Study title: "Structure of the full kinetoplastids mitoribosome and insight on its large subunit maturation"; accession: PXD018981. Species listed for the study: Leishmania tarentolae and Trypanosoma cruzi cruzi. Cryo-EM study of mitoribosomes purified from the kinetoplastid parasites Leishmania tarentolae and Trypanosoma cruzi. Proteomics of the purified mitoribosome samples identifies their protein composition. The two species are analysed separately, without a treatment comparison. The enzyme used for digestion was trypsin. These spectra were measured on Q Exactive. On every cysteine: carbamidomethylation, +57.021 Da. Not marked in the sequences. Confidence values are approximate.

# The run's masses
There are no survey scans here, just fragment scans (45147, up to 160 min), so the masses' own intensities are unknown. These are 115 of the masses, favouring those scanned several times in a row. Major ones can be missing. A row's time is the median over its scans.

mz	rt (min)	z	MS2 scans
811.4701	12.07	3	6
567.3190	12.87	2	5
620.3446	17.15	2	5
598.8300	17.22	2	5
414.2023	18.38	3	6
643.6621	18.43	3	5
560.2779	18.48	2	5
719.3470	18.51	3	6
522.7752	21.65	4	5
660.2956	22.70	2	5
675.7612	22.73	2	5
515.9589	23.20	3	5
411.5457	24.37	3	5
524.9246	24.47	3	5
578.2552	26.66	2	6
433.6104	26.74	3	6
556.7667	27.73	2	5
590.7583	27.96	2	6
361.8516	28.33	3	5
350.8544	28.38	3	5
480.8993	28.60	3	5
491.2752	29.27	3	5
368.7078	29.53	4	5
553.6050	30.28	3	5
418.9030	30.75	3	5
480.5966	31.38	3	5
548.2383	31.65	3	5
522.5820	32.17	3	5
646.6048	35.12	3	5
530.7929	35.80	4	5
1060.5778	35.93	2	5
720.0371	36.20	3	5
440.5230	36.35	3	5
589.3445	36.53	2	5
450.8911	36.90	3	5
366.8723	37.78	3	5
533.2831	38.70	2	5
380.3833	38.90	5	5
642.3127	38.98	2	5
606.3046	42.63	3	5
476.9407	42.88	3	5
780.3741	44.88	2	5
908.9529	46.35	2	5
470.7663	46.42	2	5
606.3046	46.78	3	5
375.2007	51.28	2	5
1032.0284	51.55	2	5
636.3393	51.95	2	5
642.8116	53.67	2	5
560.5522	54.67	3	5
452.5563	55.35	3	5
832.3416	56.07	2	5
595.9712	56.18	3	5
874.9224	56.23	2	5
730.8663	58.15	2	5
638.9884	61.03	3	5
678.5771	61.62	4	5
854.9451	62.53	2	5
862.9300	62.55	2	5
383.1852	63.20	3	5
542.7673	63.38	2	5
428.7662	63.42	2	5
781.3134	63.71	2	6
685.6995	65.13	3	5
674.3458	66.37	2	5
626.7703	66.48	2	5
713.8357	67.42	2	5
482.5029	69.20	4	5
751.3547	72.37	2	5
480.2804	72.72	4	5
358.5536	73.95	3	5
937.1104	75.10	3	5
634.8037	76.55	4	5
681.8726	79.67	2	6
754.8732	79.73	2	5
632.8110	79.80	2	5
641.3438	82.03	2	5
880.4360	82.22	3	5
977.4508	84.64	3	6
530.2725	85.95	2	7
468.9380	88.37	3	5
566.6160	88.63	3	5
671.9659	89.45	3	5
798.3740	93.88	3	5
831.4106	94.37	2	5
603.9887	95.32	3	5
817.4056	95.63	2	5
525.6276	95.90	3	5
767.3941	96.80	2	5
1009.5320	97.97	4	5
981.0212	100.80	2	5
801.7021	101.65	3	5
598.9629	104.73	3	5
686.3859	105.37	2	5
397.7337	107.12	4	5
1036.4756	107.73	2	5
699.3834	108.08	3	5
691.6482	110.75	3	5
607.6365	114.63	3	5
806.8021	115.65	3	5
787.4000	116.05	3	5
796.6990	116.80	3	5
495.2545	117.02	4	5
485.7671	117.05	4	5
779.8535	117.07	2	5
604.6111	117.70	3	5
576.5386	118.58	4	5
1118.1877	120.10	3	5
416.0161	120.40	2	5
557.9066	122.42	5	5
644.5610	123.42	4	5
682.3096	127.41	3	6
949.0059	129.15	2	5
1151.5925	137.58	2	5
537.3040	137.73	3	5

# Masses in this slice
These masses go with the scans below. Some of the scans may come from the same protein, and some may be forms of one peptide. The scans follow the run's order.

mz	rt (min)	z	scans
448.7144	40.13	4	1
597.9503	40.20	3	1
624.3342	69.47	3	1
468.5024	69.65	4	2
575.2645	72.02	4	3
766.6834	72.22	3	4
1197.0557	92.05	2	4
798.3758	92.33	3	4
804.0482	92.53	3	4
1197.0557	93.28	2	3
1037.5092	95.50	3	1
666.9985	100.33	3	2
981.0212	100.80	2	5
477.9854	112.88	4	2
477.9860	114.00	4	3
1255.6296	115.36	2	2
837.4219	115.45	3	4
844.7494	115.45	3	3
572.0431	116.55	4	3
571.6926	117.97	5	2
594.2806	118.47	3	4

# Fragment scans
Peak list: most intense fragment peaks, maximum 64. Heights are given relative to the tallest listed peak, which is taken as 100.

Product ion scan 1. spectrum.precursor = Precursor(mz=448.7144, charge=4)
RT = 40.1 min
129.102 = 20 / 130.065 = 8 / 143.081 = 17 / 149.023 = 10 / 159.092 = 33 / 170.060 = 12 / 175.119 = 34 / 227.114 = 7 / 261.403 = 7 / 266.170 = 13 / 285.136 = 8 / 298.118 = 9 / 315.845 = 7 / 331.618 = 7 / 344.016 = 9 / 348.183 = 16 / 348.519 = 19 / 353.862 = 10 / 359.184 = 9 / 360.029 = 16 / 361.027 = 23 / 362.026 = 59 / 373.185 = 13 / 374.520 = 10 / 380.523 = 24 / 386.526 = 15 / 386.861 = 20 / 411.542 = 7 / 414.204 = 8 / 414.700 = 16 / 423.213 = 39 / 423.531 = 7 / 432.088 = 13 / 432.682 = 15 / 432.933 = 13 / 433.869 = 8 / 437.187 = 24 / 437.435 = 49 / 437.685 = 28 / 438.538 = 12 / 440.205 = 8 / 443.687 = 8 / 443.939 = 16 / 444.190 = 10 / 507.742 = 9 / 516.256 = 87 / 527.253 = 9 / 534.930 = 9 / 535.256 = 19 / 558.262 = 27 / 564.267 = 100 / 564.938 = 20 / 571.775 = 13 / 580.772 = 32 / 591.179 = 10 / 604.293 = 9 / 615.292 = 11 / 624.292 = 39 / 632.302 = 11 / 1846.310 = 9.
Fragment annotation:
175.119: y1 +R
359.184: y5++
423.213: y6++ +Q
516.256: y7++ +W
580.772: y8++ +E
624.292: y9++ +S
440.205: y10+++ +A
535.256: y12+++ +RE
564.267: y13+++ +S
632.302: b6
414.204: y3-H2O
414.700: y6-NH3++
507.742: y7-NH3++
571.775: y8-H2O++
615.292: y9-H2O++
527.253: b5-H2O
373.185: int. SRE
444.190: int. EWQ
159.092: imm(W)
Call: TSREASEWQREQER
Est. probability: 99%

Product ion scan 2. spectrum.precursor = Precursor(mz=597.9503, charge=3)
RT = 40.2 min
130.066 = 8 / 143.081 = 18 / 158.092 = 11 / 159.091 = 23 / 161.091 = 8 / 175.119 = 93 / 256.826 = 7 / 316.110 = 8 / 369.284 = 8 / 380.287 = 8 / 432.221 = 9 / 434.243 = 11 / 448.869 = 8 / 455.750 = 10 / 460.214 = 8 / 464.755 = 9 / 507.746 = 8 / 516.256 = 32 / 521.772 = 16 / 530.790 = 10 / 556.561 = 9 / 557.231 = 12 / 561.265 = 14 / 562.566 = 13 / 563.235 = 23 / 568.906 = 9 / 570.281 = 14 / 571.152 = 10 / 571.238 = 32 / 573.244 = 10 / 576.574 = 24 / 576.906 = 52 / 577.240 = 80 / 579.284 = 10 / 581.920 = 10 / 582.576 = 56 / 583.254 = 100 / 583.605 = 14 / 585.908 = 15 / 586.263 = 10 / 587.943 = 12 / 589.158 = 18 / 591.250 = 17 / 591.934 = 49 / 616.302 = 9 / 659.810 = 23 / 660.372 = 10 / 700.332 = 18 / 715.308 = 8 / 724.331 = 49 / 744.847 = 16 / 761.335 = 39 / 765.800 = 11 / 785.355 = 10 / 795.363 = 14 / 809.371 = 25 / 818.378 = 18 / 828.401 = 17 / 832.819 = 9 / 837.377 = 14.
Fragment annotation:
175.119: y1 +R
432.221: y3 +QE
561.265: y4 +E
516.256: y7++ +WQR
659.810: y10++ +ASE
724.331: y11++ +E
761.335: b7
616.302: b10++ +WQR
744.847: b12++ +EQ
809.371: b13++ +E
158.092: y1-NH3
700.332: y5-NH3
828.401: y6-NH3
507.746: y7-NH3++
837.377: y13-NH3++
161.091: a2
159.091: imm(W)
Call: TSREASEWQREQER
Est. probability: 99%

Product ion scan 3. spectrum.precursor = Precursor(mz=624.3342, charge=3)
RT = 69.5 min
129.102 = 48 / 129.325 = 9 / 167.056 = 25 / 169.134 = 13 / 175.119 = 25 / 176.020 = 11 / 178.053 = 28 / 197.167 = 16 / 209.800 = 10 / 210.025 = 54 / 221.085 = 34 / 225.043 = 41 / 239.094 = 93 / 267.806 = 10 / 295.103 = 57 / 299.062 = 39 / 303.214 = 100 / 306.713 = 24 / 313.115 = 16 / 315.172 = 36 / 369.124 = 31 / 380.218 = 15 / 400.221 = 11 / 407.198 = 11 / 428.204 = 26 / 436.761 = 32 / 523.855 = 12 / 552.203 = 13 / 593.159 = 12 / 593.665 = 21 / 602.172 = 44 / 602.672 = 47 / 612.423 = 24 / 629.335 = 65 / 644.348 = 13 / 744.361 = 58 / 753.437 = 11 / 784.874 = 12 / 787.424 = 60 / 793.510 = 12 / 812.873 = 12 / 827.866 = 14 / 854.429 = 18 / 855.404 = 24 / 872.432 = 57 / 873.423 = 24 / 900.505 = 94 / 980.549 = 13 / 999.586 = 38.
Fragment annotation:
175.119: y1 +R
303.214: y2 +K
629.335: y6
315.172: y6++
744.361: y7 +D
872.432: y8 +Q
787.424: b8
900.505: b9 +L
999.586: b10 +V
855.404: y8-NH3
428.204: y8-NH3++
Call: FGLGRQGALVQDGGPDKR
Est. probability: 90%

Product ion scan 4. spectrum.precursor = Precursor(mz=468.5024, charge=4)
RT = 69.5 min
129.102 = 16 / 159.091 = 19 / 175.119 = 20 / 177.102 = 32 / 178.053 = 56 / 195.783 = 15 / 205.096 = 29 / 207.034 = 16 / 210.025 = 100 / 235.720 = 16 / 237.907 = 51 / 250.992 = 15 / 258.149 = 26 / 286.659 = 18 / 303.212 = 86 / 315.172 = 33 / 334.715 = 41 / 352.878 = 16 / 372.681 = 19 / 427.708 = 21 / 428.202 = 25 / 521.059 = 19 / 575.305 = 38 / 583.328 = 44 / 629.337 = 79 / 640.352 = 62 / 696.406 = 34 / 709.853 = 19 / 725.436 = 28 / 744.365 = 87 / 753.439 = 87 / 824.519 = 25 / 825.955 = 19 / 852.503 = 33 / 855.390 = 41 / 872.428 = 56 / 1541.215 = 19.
The same neutral mass as scan 3, at another charge and at about the same time. Recurring here: scan 3's y1, y2, y6, y6++, y7 and y8.
Fragment annotation:
175.119: y1 +R
303.212: y2 +K
258.149: y4++ +PD
286.659: y5++ +G
629.337: y6 +G
315.172: y6++
744.365: y7 +D
372.681: y7++
872.428: y8 +Q
575.305: y17+++
205.096: b2 +FG
855.390: y8-NH3
427.708: y8-H2O++
428.202: y8-NH3++
177.102: a2
Call: FGLGRQGALVQDGGPDKR
Est. probability: 99%

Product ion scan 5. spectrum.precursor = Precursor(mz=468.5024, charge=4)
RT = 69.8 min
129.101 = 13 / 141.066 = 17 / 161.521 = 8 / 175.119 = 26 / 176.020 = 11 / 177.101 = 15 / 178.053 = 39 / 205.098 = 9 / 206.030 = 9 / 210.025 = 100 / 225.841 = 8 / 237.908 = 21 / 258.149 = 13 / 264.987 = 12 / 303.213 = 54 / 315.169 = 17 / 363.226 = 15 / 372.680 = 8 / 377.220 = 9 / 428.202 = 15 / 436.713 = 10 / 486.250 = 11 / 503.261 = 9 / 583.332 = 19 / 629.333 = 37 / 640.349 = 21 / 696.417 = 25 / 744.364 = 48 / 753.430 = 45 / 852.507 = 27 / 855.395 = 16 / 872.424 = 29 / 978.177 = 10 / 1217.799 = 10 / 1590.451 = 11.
The same precursor as scan 4 and at about the same time. The peaks in common include that scan's y1, y2, y4++, y6, y6++, y7, y7++ and y8.
Fragment annotation:
175.119: y1 +R
303.213: y2 +K
258.149: y4++ +PD
629.333: y6 +GG
315.169: y6++
744.364: y7 +D
372.680: y7++
872.424: y8 +Q
436.713: y8++
486.250: y9++ +V
205.098: b2 +FG
855.395: y8-NH3
428.202: y8-NH3++
177.101: a2
Call: FGLGRQGALVQDGGPDKR
Est. probability: 90%

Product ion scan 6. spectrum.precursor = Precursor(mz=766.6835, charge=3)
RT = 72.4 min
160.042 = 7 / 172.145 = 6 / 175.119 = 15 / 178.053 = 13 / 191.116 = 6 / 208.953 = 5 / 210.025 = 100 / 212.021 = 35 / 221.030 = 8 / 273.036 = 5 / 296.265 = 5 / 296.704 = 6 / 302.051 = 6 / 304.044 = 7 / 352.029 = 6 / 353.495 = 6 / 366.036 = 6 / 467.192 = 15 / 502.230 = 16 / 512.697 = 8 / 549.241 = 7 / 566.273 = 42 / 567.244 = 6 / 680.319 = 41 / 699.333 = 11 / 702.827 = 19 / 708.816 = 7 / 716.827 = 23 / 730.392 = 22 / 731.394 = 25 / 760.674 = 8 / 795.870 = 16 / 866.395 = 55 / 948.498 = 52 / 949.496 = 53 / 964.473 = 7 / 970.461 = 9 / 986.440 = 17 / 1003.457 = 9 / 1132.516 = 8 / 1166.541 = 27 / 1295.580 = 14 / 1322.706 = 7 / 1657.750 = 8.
Fragment annotation:
175.119: y1 +R
566.273: y4 +PYM
680.319: y5 +N
866.395: y6 +W
1003.457: y7 +H
502.230: y7++
699.333: y16+++
1166.541: b10
1295.580: b11 +E
716.827: b12++ +H
549.241: y4-NH3
986.440: y7-NH3
760.674: precursor-H2O+++
Call: SDAYRKTQTDEHWNPYMR
Est. probability: 90%

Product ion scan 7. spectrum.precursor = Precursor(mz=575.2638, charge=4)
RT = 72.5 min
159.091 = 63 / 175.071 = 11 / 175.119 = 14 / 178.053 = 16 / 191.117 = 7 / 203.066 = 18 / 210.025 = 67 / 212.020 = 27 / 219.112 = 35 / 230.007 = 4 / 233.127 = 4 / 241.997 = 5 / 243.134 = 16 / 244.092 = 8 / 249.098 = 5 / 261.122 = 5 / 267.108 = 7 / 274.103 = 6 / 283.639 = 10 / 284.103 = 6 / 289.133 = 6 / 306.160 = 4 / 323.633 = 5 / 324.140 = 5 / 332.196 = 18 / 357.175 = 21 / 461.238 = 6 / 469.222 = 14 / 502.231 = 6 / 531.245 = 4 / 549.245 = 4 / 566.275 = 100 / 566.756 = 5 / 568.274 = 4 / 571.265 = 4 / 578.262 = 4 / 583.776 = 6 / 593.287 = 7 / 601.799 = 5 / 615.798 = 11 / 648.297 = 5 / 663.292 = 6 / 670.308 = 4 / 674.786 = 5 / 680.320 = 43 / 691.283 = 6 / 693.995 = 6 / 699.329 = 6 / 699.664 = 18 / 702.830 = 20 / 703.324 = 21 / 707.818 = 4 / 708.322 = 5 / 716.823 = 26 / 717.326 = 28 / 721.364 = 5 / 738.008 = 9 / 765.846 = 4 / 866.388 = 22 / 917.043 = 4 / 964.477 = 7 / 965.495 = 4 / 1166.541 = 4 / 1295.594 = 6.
The same neutral mass as scan 6, in a different charge state and at about the same time. Recurring here: that scan's b11, b12++, y1, y4, y5, y6, y7++ and y16+++.
Fragment annotation:
175.119: y1 +R
306.160: y2 +M
469.222: y3 +Y
566.275: y4 +P
283.639: y4++
680.320: y5 +N
866.388: y6 +W
502.231: y7++ +H
566.756: y8++ +E
674.786: y10++ +TD
699.329: y16+++
203.066: b2 +SD
274.103: b3 +A
721.364: b6 +YRK
1166.541: b10
583.776: b10++
1295.594: b11 +E
648.297: b11++
716.823: b12++ +H
578.262: b14+++ +WN
289.133: y2-NH3
549.245: y4-NH3
663.292: y5-NH3
707.818: b12-H2O++
708.322: b12-NH3++
175.071: a2
233.127: int. PY-CO
249.098: int. EH-H2O
261.122: int. PY
267.108: int. EH
159.091: imm(W)
717.326: b12++ isotope
Call: SDAYRKTQTDEHWNPYMR
Est. probability: 99%

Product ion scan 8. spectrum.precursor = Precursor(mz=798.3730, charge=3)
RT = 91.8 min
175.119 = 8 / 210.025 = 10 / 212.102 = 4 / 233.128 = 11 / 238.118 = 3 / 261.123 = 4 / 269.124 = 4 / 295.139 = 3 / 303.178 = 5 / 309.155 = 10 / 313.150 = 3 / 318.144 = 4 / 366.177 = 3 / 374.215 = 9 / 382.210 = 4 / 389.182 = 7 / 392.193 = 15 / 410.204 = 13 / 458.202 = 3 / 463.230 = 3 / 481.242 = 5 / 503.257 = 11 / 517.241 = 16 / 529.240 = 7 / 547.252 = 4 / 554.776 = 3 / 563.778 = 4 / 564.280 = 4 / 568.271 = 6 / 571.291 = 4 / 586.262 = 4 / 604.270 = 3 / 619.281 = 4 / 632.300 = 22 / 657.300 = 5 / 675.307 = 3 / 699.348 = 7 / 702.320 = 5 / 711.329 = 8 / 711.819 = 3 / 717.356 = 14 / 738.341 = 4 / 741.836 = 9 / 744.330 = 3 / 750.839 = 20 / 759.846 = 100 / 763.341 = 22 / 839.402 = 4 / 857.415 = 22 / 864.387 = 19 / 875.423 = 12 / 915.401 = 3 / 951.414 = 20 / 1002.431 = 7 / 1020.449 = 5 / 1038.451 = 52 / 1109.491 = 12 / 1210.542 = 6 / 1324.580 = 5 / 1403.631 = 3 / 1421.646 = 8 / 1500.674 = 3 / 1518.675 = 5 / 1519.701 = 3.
Fragment annotation:
175.119: y1 +R
303.178: y2 +Q
374.215: y3 +A
503.257: y4 +E
632.300: y5 +E
763.341: y6 +M
864.387: y7 +T
951.414: y8 +S
1038.451: y9 +S
1109.491: y10 +A
1210.542: y11 +T
1324.580: y12 +N
1421.646: y13 +P
711.329: y13++
1518.675: y14 +P
759.846: y14++
547.252: b6
675.307: b7 +Q
875.423: b9 +SL
1020.449: y9-H2O
1403.631: y13-H2O
702.320: y13-H2O++
1500.674: y14-H2O
750.839: y14-H2O++
238.118: b3-H2O
458.202: b5-H2O
529.240: b6-H2O
657.300: b7-H2O
744.330: b8-H2O
857.415: b9-H2O
212.102: int. PN
233.128: int. PY-CO
261.123: int. PY
295.139: int. PNT-H2O
309.155: int. PPN
313.150: int. PNT
318.144: int. PYG
389.182: int. PYGA
410.204: int. PPNT
481.242: int. PPNTA
517.241: int. PYGAQ
568.271: int. PPNTAS
604.270: int. PYGAQS
Call: GTPYGAQSLPPNTASSTMEEAQR
Est. probability: 99%

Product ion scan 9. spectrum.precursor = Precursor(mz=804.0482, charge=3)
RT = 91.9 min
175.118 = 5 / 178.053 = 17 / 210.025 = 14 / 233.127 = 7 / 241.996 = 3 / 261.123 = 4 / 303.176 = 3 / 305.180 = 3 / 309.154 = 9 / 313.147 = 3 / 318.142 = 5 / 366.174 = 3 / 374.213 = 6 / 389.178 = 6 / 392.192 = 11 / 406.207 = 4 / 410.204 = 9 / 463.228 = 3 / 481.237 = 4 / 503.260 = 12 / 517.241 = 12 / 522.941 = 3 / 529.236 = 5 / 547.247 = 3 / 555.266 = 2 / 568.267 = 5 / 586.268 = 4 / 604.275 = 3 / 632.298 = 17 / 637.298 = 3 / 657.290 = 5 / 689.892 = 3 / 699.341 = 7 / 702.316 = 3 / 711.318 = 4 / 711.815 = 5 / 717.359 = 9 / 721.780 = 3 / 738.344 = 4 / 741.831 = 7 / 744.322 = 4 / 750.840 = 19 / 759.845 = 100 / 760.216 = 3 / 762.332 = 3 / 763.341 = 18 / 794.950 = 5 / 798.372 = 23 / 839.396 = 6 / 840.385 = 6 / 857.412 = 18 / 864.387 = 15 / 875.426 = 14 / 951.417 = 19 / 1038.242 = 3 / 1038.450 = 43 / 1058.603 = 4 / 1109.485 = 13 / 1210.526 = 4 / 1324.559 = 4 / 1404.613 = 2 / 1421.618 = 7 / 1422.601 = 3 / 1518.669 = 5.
Fragment annotation:
175.118: y1 +R
303.176: y2 +Q
374.213: y3 +A
503.260: y4 +E
632.298: y5 +E
763.341: y6 +M
864.387: y7 +T
951.417: y8 +S
1038.450: y9 +S
1109.485: y10 +A
1210.526: y11 +T
1324.559: y12 +N
1421.618: y13 +P
711.318: y13++
547.247: b6
762.332: b8 +QS
875.426: b9 +L
1404.613: y13-NH3
702.316: y13-H2O++
529.236: b6-H2O
657.290: b7-H2O
744.322: b8-H2O
857.412: b9-H2O
313.147: int. PNT
318.142: int. PYG
389.178: int. PYGA
517.241: int. PYGAQ
711.815: y13++ isotope
Call: GTPYGAQSLP[Oxidation]PNTASSTMEEAQR via the M+1 peak
Est. probability: 90%

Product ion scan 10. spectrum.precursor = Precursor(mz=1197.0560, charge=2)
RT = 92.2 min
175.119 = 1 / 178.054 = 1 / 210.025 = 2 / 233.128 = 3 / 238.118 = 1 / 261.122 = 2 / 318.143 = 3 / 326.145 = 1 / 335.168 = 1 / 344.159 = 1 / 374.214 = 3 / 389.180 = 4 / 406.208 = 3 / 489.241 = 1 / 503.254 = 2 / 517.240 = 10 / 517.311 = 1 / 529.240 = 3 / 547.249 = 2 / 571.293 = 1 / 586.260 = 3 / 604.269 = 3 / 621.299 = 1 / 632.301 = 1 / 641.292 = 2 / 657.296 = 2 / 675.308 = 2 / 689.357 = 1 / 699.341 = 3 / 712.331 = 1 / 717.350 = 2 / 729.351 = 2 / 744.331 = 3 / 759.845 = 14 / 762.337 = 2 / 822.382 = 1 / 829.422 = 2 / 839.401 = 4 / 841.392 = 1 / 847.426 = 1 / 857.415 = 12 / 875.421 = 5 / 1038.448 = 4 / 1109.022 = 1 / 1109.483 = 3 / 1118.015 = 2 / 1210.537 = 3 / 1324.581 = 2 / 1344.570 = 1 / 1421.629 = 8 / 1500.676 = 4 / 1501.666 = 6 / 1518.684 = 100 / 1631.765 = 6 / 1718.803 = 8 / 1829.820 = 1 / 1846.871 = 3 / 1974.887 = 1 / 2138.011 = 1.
The same neutral mass as scan 8, at another charge and at about the same time. Recurring here: that scan's y5, y9, y10, y11, y12, y13, y14 and y14++.
Fragment annotation:
175.119: y1 +R
374.214: y3 +AQ
503.254: y4 +E
632.301: y5 +E
1038.448: y9
1109.483: y10 +A
1210.537: y11 +T
1324.581: y12 +N
1421.629: y13 +P
1518.684: y14 +P
759.845: y14++
1631.765: y15 +L
1718.803: y16 +S
1846.871: y17 +Q
1974.887: y19 +GA
2138.011: y20 +Y
1118.015: y21++ +P
547.249: b6
675.308: b7 +Q
762.337: b8 +S
875.421: b9 +L
1500.676: y14-H2O
1501.666: y14-NH3
1829.820: y17-NH3
1109.022: y21-H2O++
238.118: b3-H2O
529.240: b6-H2O
657.296: b7-H2O
744.331: b8-H2O
857.415: b9-H2O
847.426: a9
233.128: int. PY-CO
261.122: int. PY
318.143: int. PYG
389.180: int. PYGA
517.240: int. PYGAQ
604.269: int. PYGAQS
Call: GTPYGAQSLPPNTASSTMEEAQR
Est. probability: 99%

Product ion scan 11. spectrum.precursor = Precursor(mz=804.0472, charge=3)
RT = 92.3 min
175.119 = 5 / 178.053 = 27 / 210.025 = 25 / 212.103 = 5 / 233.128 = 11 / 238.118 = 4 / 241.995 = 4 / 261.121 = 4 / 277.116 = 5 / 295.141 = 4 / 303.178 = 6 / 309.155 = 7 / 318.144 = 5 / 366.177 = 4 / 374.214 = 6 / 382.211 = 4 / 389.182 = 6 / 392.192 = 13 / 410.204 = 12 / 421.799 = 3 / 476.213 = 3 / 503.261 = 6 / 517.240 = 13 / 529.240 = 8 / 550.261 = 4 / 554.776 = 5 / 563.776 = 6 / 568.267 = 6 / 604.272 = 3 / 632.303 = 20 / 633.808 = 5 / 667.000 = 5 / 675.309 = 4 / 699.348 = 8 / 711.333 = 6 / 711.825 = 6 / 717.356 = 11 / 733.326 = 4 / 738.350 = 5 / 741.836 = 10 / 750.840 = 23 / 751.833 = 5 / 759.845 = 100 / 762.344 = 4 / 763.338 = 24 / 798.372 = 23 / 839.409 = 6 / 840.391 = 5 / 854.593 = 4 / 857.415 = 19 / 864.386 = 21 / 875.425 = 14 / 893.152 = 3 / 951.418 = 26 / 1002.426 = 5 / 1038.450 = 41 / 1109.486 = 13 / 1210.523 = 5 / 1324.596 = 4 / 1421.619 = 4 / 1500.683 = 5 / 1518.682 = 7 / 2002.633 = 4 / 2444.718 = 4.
Fragment annotation:
175.119: y1 +R
303.178: y2 +Q
374.214: y3 +A
503.261: y4 +E
632.303: y5 +E
763.338: y6 +M
864.386: y7 +T
951.418: y8 +S
1038.450: y9 +S
1109.486: y10 +A
1210.523: y11 +T
1324.596: y12 +N
1421.619: y13 +P
476.213: b5
675.309: b7 +AQ
762.344: b8 +S
875.425: b9 +L
238.118: b3-H2O
529.240: b6-H2O
857.415: b9-H2O
318.144: int. PYG
389.182: int. PYGA
517.240: int. PYGAQ
604.272: int. PYGAQS
Call: GTPYGAQSLP[Oxidation]PNTASSTMEEAQR via the M+1 peak
Est. probability: 85%
Other candidates: GTPYGAQSLPP[Oxidation]NTASSTMEEAQR via the M+1 peak, probability 5%
Localization is not certain.

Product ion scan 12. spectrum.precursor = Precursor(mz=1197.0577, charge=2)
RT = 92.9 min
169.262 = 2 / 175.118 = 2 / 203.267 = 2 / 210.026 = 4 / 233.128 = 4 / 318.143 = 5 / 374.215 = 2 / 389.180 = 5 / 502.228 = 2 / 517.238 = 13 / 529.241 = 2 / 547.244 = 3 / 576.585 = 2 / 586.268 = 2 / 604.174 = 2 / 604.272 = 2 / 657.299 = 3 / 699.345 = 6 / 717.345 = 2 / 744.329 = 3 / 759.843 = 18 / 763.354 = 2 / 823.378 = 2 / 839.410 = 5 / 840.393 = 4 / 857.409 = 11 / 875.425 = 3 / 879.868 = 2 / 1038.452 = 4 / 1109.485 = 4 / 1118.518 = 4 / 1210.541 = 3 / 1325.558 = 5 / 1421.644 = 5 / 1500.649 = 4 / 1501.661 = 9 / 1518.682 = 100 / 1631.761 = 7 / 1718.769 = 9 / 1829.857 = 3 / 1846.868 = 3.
Same precursor as scan 10. The peaks in common include that scan's y10, y11, y13, y14, y14++, y15, y16 and y17.
Fragment annotation:
175.118: y1 +R
374.215: y3 +AQ
763.354: y6 +MEE
1038.452: y9 +SST
1109.485: y10 +A
1210.541: y11 +T
1421.644: y13 +PN
1518.682: y14 +P
759.843: y14++
1631.761: y15 +L
1718.769: y16 +S
1846.868: y17 +Q
547.244: b6
875.425: b9 +QSL
1500.649: y14-H2O
1501.661: y14-NH3
1829.857: y17-NH3
529.241: b6-H2O
657.299: b7-H2O
744.329: b8-H2O
857.409: b9-H2O
318.143: int. PYG
389.180: int. PYGA
517.238: int. PYGAQ
604.272: int. PYGAQS
Call: GTPYGAQSLPPNTASSTMEEAQR
Est. probability: 99%

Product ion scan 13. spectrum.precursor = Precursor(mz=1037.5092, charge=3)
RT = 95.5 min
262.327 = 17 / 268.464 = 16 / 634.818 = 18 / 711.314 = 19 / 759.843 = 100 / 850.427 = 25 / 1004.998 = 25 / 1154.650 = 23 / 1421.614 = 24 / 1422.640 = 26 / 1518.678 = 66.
Fragment annotation:
1421.614: y13
711.314: y13++
1518.678: y14 +P
759.843: y14++
Call: FLAQQKGTPYGAQSLPPNTASSTMEEAQR via the M+2 peak
Est. probability: 60%
Other candidates: something unlisted, probability 40%

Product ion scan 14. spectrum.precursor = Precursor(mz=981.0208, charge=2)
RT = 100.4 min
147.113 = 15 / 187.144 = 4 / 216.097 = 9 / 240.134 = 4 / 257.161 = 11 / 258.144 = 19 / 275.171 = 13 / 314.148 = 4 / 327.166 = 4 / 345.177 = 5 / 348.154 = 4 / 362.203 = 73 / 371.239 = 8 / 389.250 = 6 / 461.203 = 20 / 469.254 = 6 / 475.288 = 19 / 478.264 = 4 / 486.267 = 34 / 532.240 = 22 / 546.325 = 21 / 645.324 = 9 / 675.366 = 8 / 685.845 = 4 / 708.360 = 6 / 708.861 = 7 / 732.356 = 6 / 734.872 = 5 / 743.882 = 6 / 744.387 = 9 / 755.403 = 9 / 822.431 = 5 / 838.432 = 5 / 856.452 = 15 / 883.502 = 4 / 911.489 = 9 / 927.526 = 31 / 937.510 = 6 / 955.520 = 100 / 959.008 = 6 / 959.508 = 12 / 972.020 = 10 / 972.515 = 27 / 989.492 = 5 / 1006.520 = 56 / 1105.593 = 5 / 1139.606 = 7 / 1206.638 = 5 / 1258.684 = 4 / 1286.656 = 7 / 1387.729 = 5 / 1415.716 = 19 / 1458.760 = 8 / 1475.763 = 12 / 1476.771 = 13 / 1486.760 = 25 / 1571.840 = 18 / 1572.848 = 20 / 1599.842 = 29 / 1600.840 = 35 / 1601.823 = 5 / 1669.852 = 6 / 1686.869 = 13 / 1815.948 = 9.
Fragment annotation:
147.113: y1 +K
275.171: y2 +Q
362.203: y3 +S
475.288: y4 +I
546.325: y5 +A
675.366: y6 +E
822.431: y7 +F
1006.520: y9 +PS
1105.593: y10 +V
1206.638: y11 +T
1475.763: y14 +PTA
371.239: b3 +TLR
486.267: b4 +D
755.403: b7 +PTA
856.452: b8 +T
955.520: b9 +V
478.264: b9++
1139.606: b11 +PS
1415.716: b13 +FE
708.360: b13++
1486.760: b14 +A
743.882: b14++
1599.842: b15 +I
1686.869: b16 +S
257.161: y2-H2O
258.144: y2-NH3
345.177: y3-NH3
989.492: y9-NH3
937.510: b9-H2O
469.254: b9-H2O++
734.872: b14-H2O++
1669.852: b16-NH3
187.144: a2
927.526: a9
1387.729: a13
1458.760: a14
1571.840: a15
972.020: precursor-H2O++
972.515: precursor-NH3++
216.097: int. SQ
348.154: int. FEA
461.203: int. PSFE
532.240: int. PSFEA
645.324: int. PSFEAI
708.861: b13++ isotope
744.387: b14++ isotope
1476.771: y14 isotope
1572.848: a15 isotope
1600.840: b15 isotope
Call: TLRDPTATVPSFEAISQK
Est. probability: 99%

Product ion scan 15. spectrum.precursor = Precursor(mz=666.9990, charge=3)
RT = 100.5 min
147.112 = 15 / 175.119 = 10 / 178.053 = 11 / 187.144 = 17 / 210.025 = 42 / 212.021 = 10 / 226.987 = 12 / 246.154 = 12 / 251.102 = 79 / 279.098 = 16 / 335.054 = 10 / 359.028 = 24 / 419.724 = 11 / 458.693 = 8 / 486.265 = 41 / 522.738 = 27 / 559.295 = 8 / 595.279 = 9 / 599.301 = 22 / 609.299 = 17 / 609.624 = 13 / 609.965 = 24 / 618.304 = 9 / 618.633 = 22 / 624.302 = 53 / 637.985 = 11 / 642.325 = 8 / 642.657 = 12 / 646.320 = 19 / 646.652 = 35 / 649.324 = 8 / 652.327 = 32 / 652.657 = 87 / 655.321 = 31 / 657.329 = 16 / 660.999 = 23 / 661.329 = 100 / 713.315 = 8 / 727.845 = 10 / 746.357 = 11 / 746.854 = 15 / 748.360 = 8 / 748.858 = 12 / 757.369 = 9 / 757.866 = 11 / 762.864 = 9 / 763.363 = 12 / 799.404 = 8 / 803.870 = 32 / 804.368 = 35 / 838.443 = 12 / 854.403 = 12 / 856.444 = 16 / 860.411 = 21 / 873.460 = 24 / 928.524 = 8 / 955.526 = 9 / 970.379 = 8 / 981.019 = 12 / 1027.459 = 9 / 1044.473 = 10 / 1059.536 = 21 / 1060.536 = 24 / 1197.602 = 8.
Fragment annotation:
147.112: y1 +K
713.315: y6
1044.473: y9 +PSF
522.738: y9++
757.369: y14++
486.265: b4
856.444: b8
955.526: b9 +V
762.864: b14++
1027.459: y9-NH3
748.360: y14-H2O++
748.858: y14-NH3++
838.443: b8-H2O
419.724: b8-H2O++
854.403: b16-NH3++
187.144: a2
660.999: precursor-H2O+++
661.329: precursor-NH3+++
757.866: y14++ isotope
763.363: b14++ isotope
Call: TLRDPTATVPSFEAISQK and a calcium ion in place of two protons (+37.947 Da), position not fixed by the fragments
Est. probability: 40%
Other candidates: something unlisted, probability 60%

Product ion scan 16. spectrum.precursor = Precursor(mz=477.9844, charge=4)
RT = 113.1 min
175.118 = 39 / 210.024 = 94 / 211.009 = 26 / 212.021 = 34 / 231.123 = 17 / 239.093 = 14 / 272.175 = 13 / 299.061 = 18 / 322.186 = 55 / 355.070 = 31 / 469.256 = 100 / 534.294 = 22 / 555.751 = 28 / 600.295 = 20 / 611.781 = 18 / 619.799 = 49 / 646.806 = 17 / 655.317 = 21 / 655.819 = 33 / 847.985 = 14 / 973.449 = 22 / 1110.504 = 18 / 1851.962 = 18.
Fragment annotation:
175.118: y1 +R
322.186: y2 +F
469.256: y3 +F
600.295: y4 +M
619.799: b10++
655.317: b11++ +A
646.806: b11-NH3++
Call: KHVNDERIMDAMFFR
Est. probability: 90%

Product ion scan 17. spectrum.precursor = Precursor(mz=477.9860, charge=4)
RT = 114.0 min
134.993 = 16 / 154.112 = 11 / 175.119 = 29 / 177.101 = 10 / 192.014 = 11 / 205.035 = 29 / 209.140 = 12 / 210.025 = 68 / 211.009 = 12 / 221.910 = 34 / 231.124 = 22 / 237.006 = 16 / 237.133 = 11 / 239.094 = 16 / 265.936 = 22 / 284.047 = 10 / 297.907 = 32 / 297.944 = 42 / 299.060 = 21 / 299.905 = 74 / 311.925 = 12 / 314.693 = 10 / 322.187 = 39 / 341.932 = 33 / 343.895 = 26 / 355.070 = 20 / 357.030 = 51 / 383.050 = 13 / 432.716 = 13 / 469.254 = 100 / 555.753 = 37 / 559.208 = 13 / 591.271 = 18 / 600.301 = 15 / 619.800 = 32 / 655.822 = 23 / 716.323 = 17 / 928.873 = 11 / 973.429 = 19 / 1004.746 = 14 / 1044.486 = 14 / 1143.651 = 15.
The same precursor as scan 16. Shared peaks include scan 16's b10++, y1, y2, y3 and y4.
Fragment annotation:
175.119: y1 +R
322.187: y2 +F
469.254: y3 +F
600.301: y4 +M
619.800: b10++
Call: KHVNDERIMDAMFFR
Est. probability: 90%

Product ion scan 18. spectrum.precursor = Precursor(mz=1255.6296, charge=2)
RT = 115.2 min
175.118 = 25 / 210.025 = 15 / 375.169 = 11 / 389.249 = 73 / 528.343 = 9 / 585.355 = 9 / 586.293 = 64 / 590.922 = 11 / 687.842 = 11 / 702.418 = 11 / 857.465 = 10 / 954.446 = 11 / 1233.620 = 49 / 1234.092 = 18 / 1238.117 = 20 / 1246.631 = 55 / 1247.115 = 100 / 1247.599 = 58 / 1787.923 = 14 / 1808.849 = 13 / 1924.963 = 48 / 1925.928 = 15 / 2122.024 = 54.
Fragment annotation:
175.118: y1 +R
389.249: y3 +TI
702.418: y6 +VVD
1787.923: y16
1924.963: y17 +H
586.293: b5
1808.849: b16
954.446: b17++ +V
2122.024: b19 +VD
1246.631: precursor-H2O++
1247.115: precursor-NH3++
Call: NTVRDHPTTGEELTQEVVDTIR
Est. probability: 90%

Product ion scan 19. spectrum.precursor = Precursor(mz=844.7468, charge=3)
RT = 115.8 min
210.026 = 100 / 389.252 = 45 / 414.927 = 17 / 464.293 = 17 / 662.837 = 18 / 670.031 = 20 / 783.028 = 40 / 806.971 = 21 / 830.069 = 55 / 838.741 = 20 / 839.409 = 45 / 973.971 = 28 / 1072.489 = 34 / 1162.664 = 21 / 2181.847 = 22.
Fragment annotation:
389.252: y3 +TIR
662.837: y11++
973.971: y17++
1072.489: b19++
838.741: precursor-H2O+++
Call: NTVRDHPTTGEELTQEVVDTIR plus a sodium ion in place of a proton (+21.982 Da), site not determined
Est. probability: 35%
Other candidates: something unlisted, probability 65%

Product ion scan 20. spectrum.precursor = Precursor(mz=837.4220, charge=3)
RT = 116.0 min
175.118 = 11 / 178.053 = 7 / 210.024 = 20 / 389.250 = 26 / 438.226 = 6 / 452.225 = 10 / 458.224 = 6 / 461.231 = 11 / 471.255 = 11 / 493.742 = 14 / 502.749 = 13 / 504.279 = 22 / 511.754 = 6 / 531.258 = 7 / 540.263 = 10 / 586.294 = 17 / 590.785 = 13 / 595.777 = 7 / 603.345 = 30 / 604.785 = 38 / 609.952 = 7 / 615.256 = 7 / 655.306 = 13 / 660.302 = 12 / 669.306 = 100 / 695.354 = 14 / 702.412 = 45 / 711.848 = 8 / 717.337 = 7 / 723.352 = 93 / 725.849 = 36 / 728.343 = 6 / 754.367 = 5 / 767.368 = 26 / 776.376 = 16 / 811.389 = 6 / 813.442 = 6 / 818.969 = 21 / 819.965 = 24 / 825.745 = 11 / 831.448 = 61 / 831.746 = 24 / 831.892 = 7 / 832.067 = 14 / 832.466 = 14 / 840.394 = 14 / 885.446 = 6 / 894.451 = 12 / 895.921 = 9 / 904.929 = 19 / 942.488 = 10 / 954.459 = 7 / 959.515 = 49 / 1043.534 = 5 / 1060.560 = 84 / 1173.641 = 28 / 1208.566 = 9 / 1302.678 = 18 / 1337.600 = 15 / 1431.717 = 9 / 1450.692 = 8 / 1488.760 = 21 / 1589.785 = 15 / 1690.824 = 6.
Same neutral mass as scan 18, in a different charge state. The peaks in common include scan 18's b5, b17++, y1, y3 and y6.
Fragment annotation:
175.118: y1 +R
389.250: y3 +TI
504.279: y4 +D
603.345: y5 +V
702.412: y6 +V
831.448: y7 +E
959.515: y8 +Q
1060.560: y9 +T
1173.641: y10 +L
1302.678: y11 +E
1431.717: y12 +E
1488.760: y13 +G
1589.785: y14 +T
1690.824: y15 +T
894.451: y16++ +P
586.294: b5
723.352: b6 +H
461.231: b8++ +PT
511.754: b9++ +T
540.263: b10++ +G
1208.566: b11 +E
604.785: b11++
1337.600: b12 +E
669.306: b12++
1450.692: b13 +L
725.849: b13++
776.376: b14++ +T
840.394: b15++ +Q
904.929: b16++ +E
954.459: b17++ +V
813.442: y7-H2O
942.488: y8-NH3
471.255: y8-H2O++
1043.534: y9-NH3
885.446: y16-H2O++
452.225: b8-H2O++
502.749: b9-H2O++
531.258: b10-H2O++
595.777: b11-H2O++
660.302: b12-H2O++
717.337: b13-NH3++
767.368: b14-H2O++
831.892: b15-NH3++
895.921: b16-H2O++
695.354: a6
831.746: precursor-NH3+++
458.224: int. TQEV
615.256: int. PTTGEE
Call: NTVRDHPTTGEELTQEVVDTIR
Est. probability: 99%

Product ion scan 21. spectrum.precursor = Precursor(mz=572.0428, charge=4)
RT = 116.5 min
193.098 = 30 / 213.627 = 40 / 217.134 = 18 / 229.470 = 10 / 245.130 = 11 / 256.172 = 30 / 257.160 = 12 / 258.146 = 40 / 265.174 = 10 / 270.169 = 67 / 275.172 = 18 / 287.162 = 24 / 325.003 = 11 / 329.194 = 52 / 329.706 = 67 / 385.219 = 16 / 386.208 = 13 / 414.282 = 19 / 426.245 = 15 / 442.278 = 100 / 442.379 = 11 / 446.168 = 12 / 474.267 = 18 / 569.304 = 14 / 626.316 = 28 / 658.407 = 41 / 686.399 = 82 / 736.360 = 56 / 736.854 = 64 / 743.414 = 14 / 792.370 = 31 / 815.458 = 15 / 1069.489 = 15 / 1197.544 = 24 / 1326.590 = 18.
Fragment annotation:
275.172: y2 +QK
474.267: y4 +AQ
626.316: y10++
736.360: y12++ +GY
329.194: b3 +ATR
442.278: b4 +I
270.169: b5++ +P
686.399: b6 +F
257.160: y2-H2O
258.146: y2-NH3
385.219: y3-H2O
386.208: y3-NH3
414.282: a4
658.407: a6
217.134: int. PF-CO
245.130: int. PF
Call: ATRIPFQGYDMDRFLAQQK
Est. probability: 90%

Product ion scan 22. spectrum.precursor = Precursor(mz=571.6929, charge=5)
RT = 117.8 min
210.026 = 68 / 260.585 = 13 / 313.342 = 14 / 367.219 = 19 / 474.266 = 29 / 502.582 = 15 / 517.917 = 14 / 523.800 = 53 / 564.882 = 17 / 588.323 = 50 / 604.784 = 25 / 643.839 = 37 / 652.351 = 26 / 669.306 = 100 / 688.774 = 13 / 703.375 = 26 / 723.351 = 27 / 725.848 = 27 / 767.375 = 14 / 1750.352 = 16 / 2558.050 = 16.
Relative to scan 20, this peptide measures about 344.18 Da heavier. The peaks in common include scan 20's b6, b11++, b12++ and b13++.
Fragment annotation:
367.219: y6++
474.266: y8++ +VD
523.800: y9++ +V
588.323: y10++ +E
652.351: y11++ +Q
723.351: b6
604.784: b11++
669.306: b12++ +E
725.848: b13++ +L
517.917: b14+++ +T
643.839: y11-NH3++
Call: NTVRDHPTTGEELTQEVVDTIRTSR
Est. probability: 90%

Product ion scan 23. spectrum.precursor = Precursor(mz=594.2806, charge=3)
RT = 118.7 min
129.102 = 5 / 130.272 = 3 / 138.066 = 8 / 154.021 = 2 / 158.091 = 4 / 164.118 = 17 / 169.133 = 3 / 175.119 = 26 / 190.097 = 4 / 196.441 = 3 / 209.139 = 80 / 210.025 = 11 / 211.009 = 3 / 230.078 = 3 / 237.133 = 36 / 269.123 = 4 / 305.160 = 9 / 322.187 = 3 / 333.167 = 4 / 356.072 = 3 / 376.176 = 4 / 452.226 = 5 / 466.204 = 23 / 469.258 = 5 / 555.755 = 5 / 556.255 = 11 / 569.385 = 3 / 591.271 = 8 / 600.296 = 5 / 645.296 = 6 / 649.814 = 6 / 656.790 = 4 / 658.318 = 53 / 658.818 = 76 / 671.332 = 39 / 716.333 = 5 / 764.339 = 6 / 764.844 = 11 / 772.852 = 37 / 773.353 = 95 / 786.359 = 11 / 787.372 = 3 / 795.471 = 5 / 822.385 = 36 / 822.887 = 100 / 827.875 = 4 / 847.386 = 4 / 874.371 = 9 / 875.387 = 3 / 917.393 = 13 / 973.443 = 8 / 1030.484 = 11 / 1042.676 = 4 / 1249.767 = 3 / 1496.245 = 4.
Relative to scan 16, the neutral mass is about 128.09 Da lighter. The peaks in common include scan 16's y1, y2, y3 and y4. Moved by the same mass, divided by the ion's charge: scan 16's b10++ to 555.755 (b9++ here), b11++ to 591.271 (b10++ here).
Fragment annotation:
175.119: y1 +R
322.187: y2 +F
469.258: y3 +F
600.296: y4 +M
671.332: y5 +A
786.359: y6 +D
917.393: y7 +M
1030.484: y8 +I
658.318: y10++ +ER
772.852: y12++ +ND
822.385: y13++ +V
237.133: b2 +HV
466.204: b4 +ND
376.176: b6++ +ER
555.755: b9++ +IMD
591.271: b10++ +A
656.790: b11++ +M
158.091: y1-NH3
305.160: y2-NH3
452.226: y3-NH3
764.339: y12-NH3++
333.167: b3-H2O
209.139: a2
230.078: int. ND
658.818: y10++ isotope
Call: HVNDERIMDAMFFR
Est. probability: 99%

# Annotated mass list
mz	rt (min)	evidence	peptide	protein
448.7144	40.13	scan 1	TSREASEWQREQER	Uncharacterized protein (A0A2V2W9E3)
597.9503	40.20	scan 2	TSREASEWQREQER	Uncharacterized protein (A0A2V2W9E3)
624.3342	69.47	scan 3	FGLGRQGALVQDGGPDKR	Uncharacterized protein (A0A2V2W9E3)
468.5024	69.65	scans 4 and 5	FGLGRQGALVQDGGPDKR	Uncharacterized protein (A0A2V2W9E3)
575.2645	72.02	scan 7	SDAYRKTQTDEHWNPYMR	Uncharacterized protein (A0A2V2W9E3)
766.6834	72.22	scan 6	SDAYRKTQTDEHWNPYMR	Uncharacterized protein (A0A2V2W9E3)
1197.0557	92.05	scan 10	GTPYGAQSLPPNTASSTMEEAQR	Uncharacterized protein (A0A2V2W9E3)
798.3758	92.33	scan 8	GTPYGAQSLPPNTASSTMEEAQR	Uncharacterized protein (A0A2V2W9E3)
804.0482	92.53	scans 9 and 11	GTPYGAQSLP[Oxidation]PNTASSTMEEAQR via the M+1 peak	Uncharacterized protein (A0A2V2W9E3)
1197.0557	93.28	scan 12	GTPYGAQSLPPNTASSTMEEAQR	Uncharacterized protein (A0A2V2W9E3)
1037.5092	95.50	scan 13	FLAQQKGTPYGAQSLPPNTASSTMEEAQR via the M+2 peak (uncertain)	Uncharacterized protein (A0A2V2W9E3), if the peptide is right
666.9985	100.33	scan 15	TLRDPTATVPSFEAISQK plus a calcium ion in place of two protons (+37.947 Da), site not determined (only a guess)	Uncharacterized protein (A0A2V2W9E3), if the peptide is right
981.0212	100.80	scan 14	TLRDPTATVPSFEAISQK	Uncharacterized protein (A0A2V2W9E3)
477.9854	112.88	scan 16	KHVNDERIMDAMFFR	Uncharacterized protein (A0A2V2W9E3)
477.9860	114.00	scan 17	KHVNDERIMDAMFFR	Uncharacterized protein (A0A2V2W9E3)
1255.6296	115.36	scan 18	NTVRDHPTTGEELTQEVVDTIR	Uncharacterized protein (A0A2V2W9E3)
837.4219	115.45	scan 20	NTVRDHPTTGEELTQEVVDTIR	Uncharacterized protein (A0A2V2W9E3)
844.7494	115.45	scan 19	NTVRDHPTTGEELTQEVVDTIR and a sodium ion in place of a proton (+21.982 Da), position not fixed by the fragments (only a guess)	Uncharacterized protein (A0A2V2W9E3), if the peptide is right
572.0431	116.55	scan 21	ATRIPFQGYDMDRFLAQQK	Uncharacterized protein (A0A2V2W9E3)
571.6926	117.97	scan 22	NTVRDHPTTGEELTQEVVDTIRTSR	Uncharacterized protein (A0A2V2W9E3)
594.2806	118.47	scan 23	HVNDERIMDAMFFR	Uncharacterized protein (A0A2V2W9E3)

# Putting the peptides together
- Scans 1, 2, 3, 4, 5, 6, 7, 8, 9, 10, 11, 12, 14, 16, 17, 18, 20, 21, 22 and 23: 10 peptides of Uncharacterized protein (C3747_136g108, A0A2V2W9E3, Trypanosoma cruzi). These scans cover residues 270-329, 334-369, 373-390 and 394-426 of its 1175 residues. Scans 13, 15 and 19 may belong here too.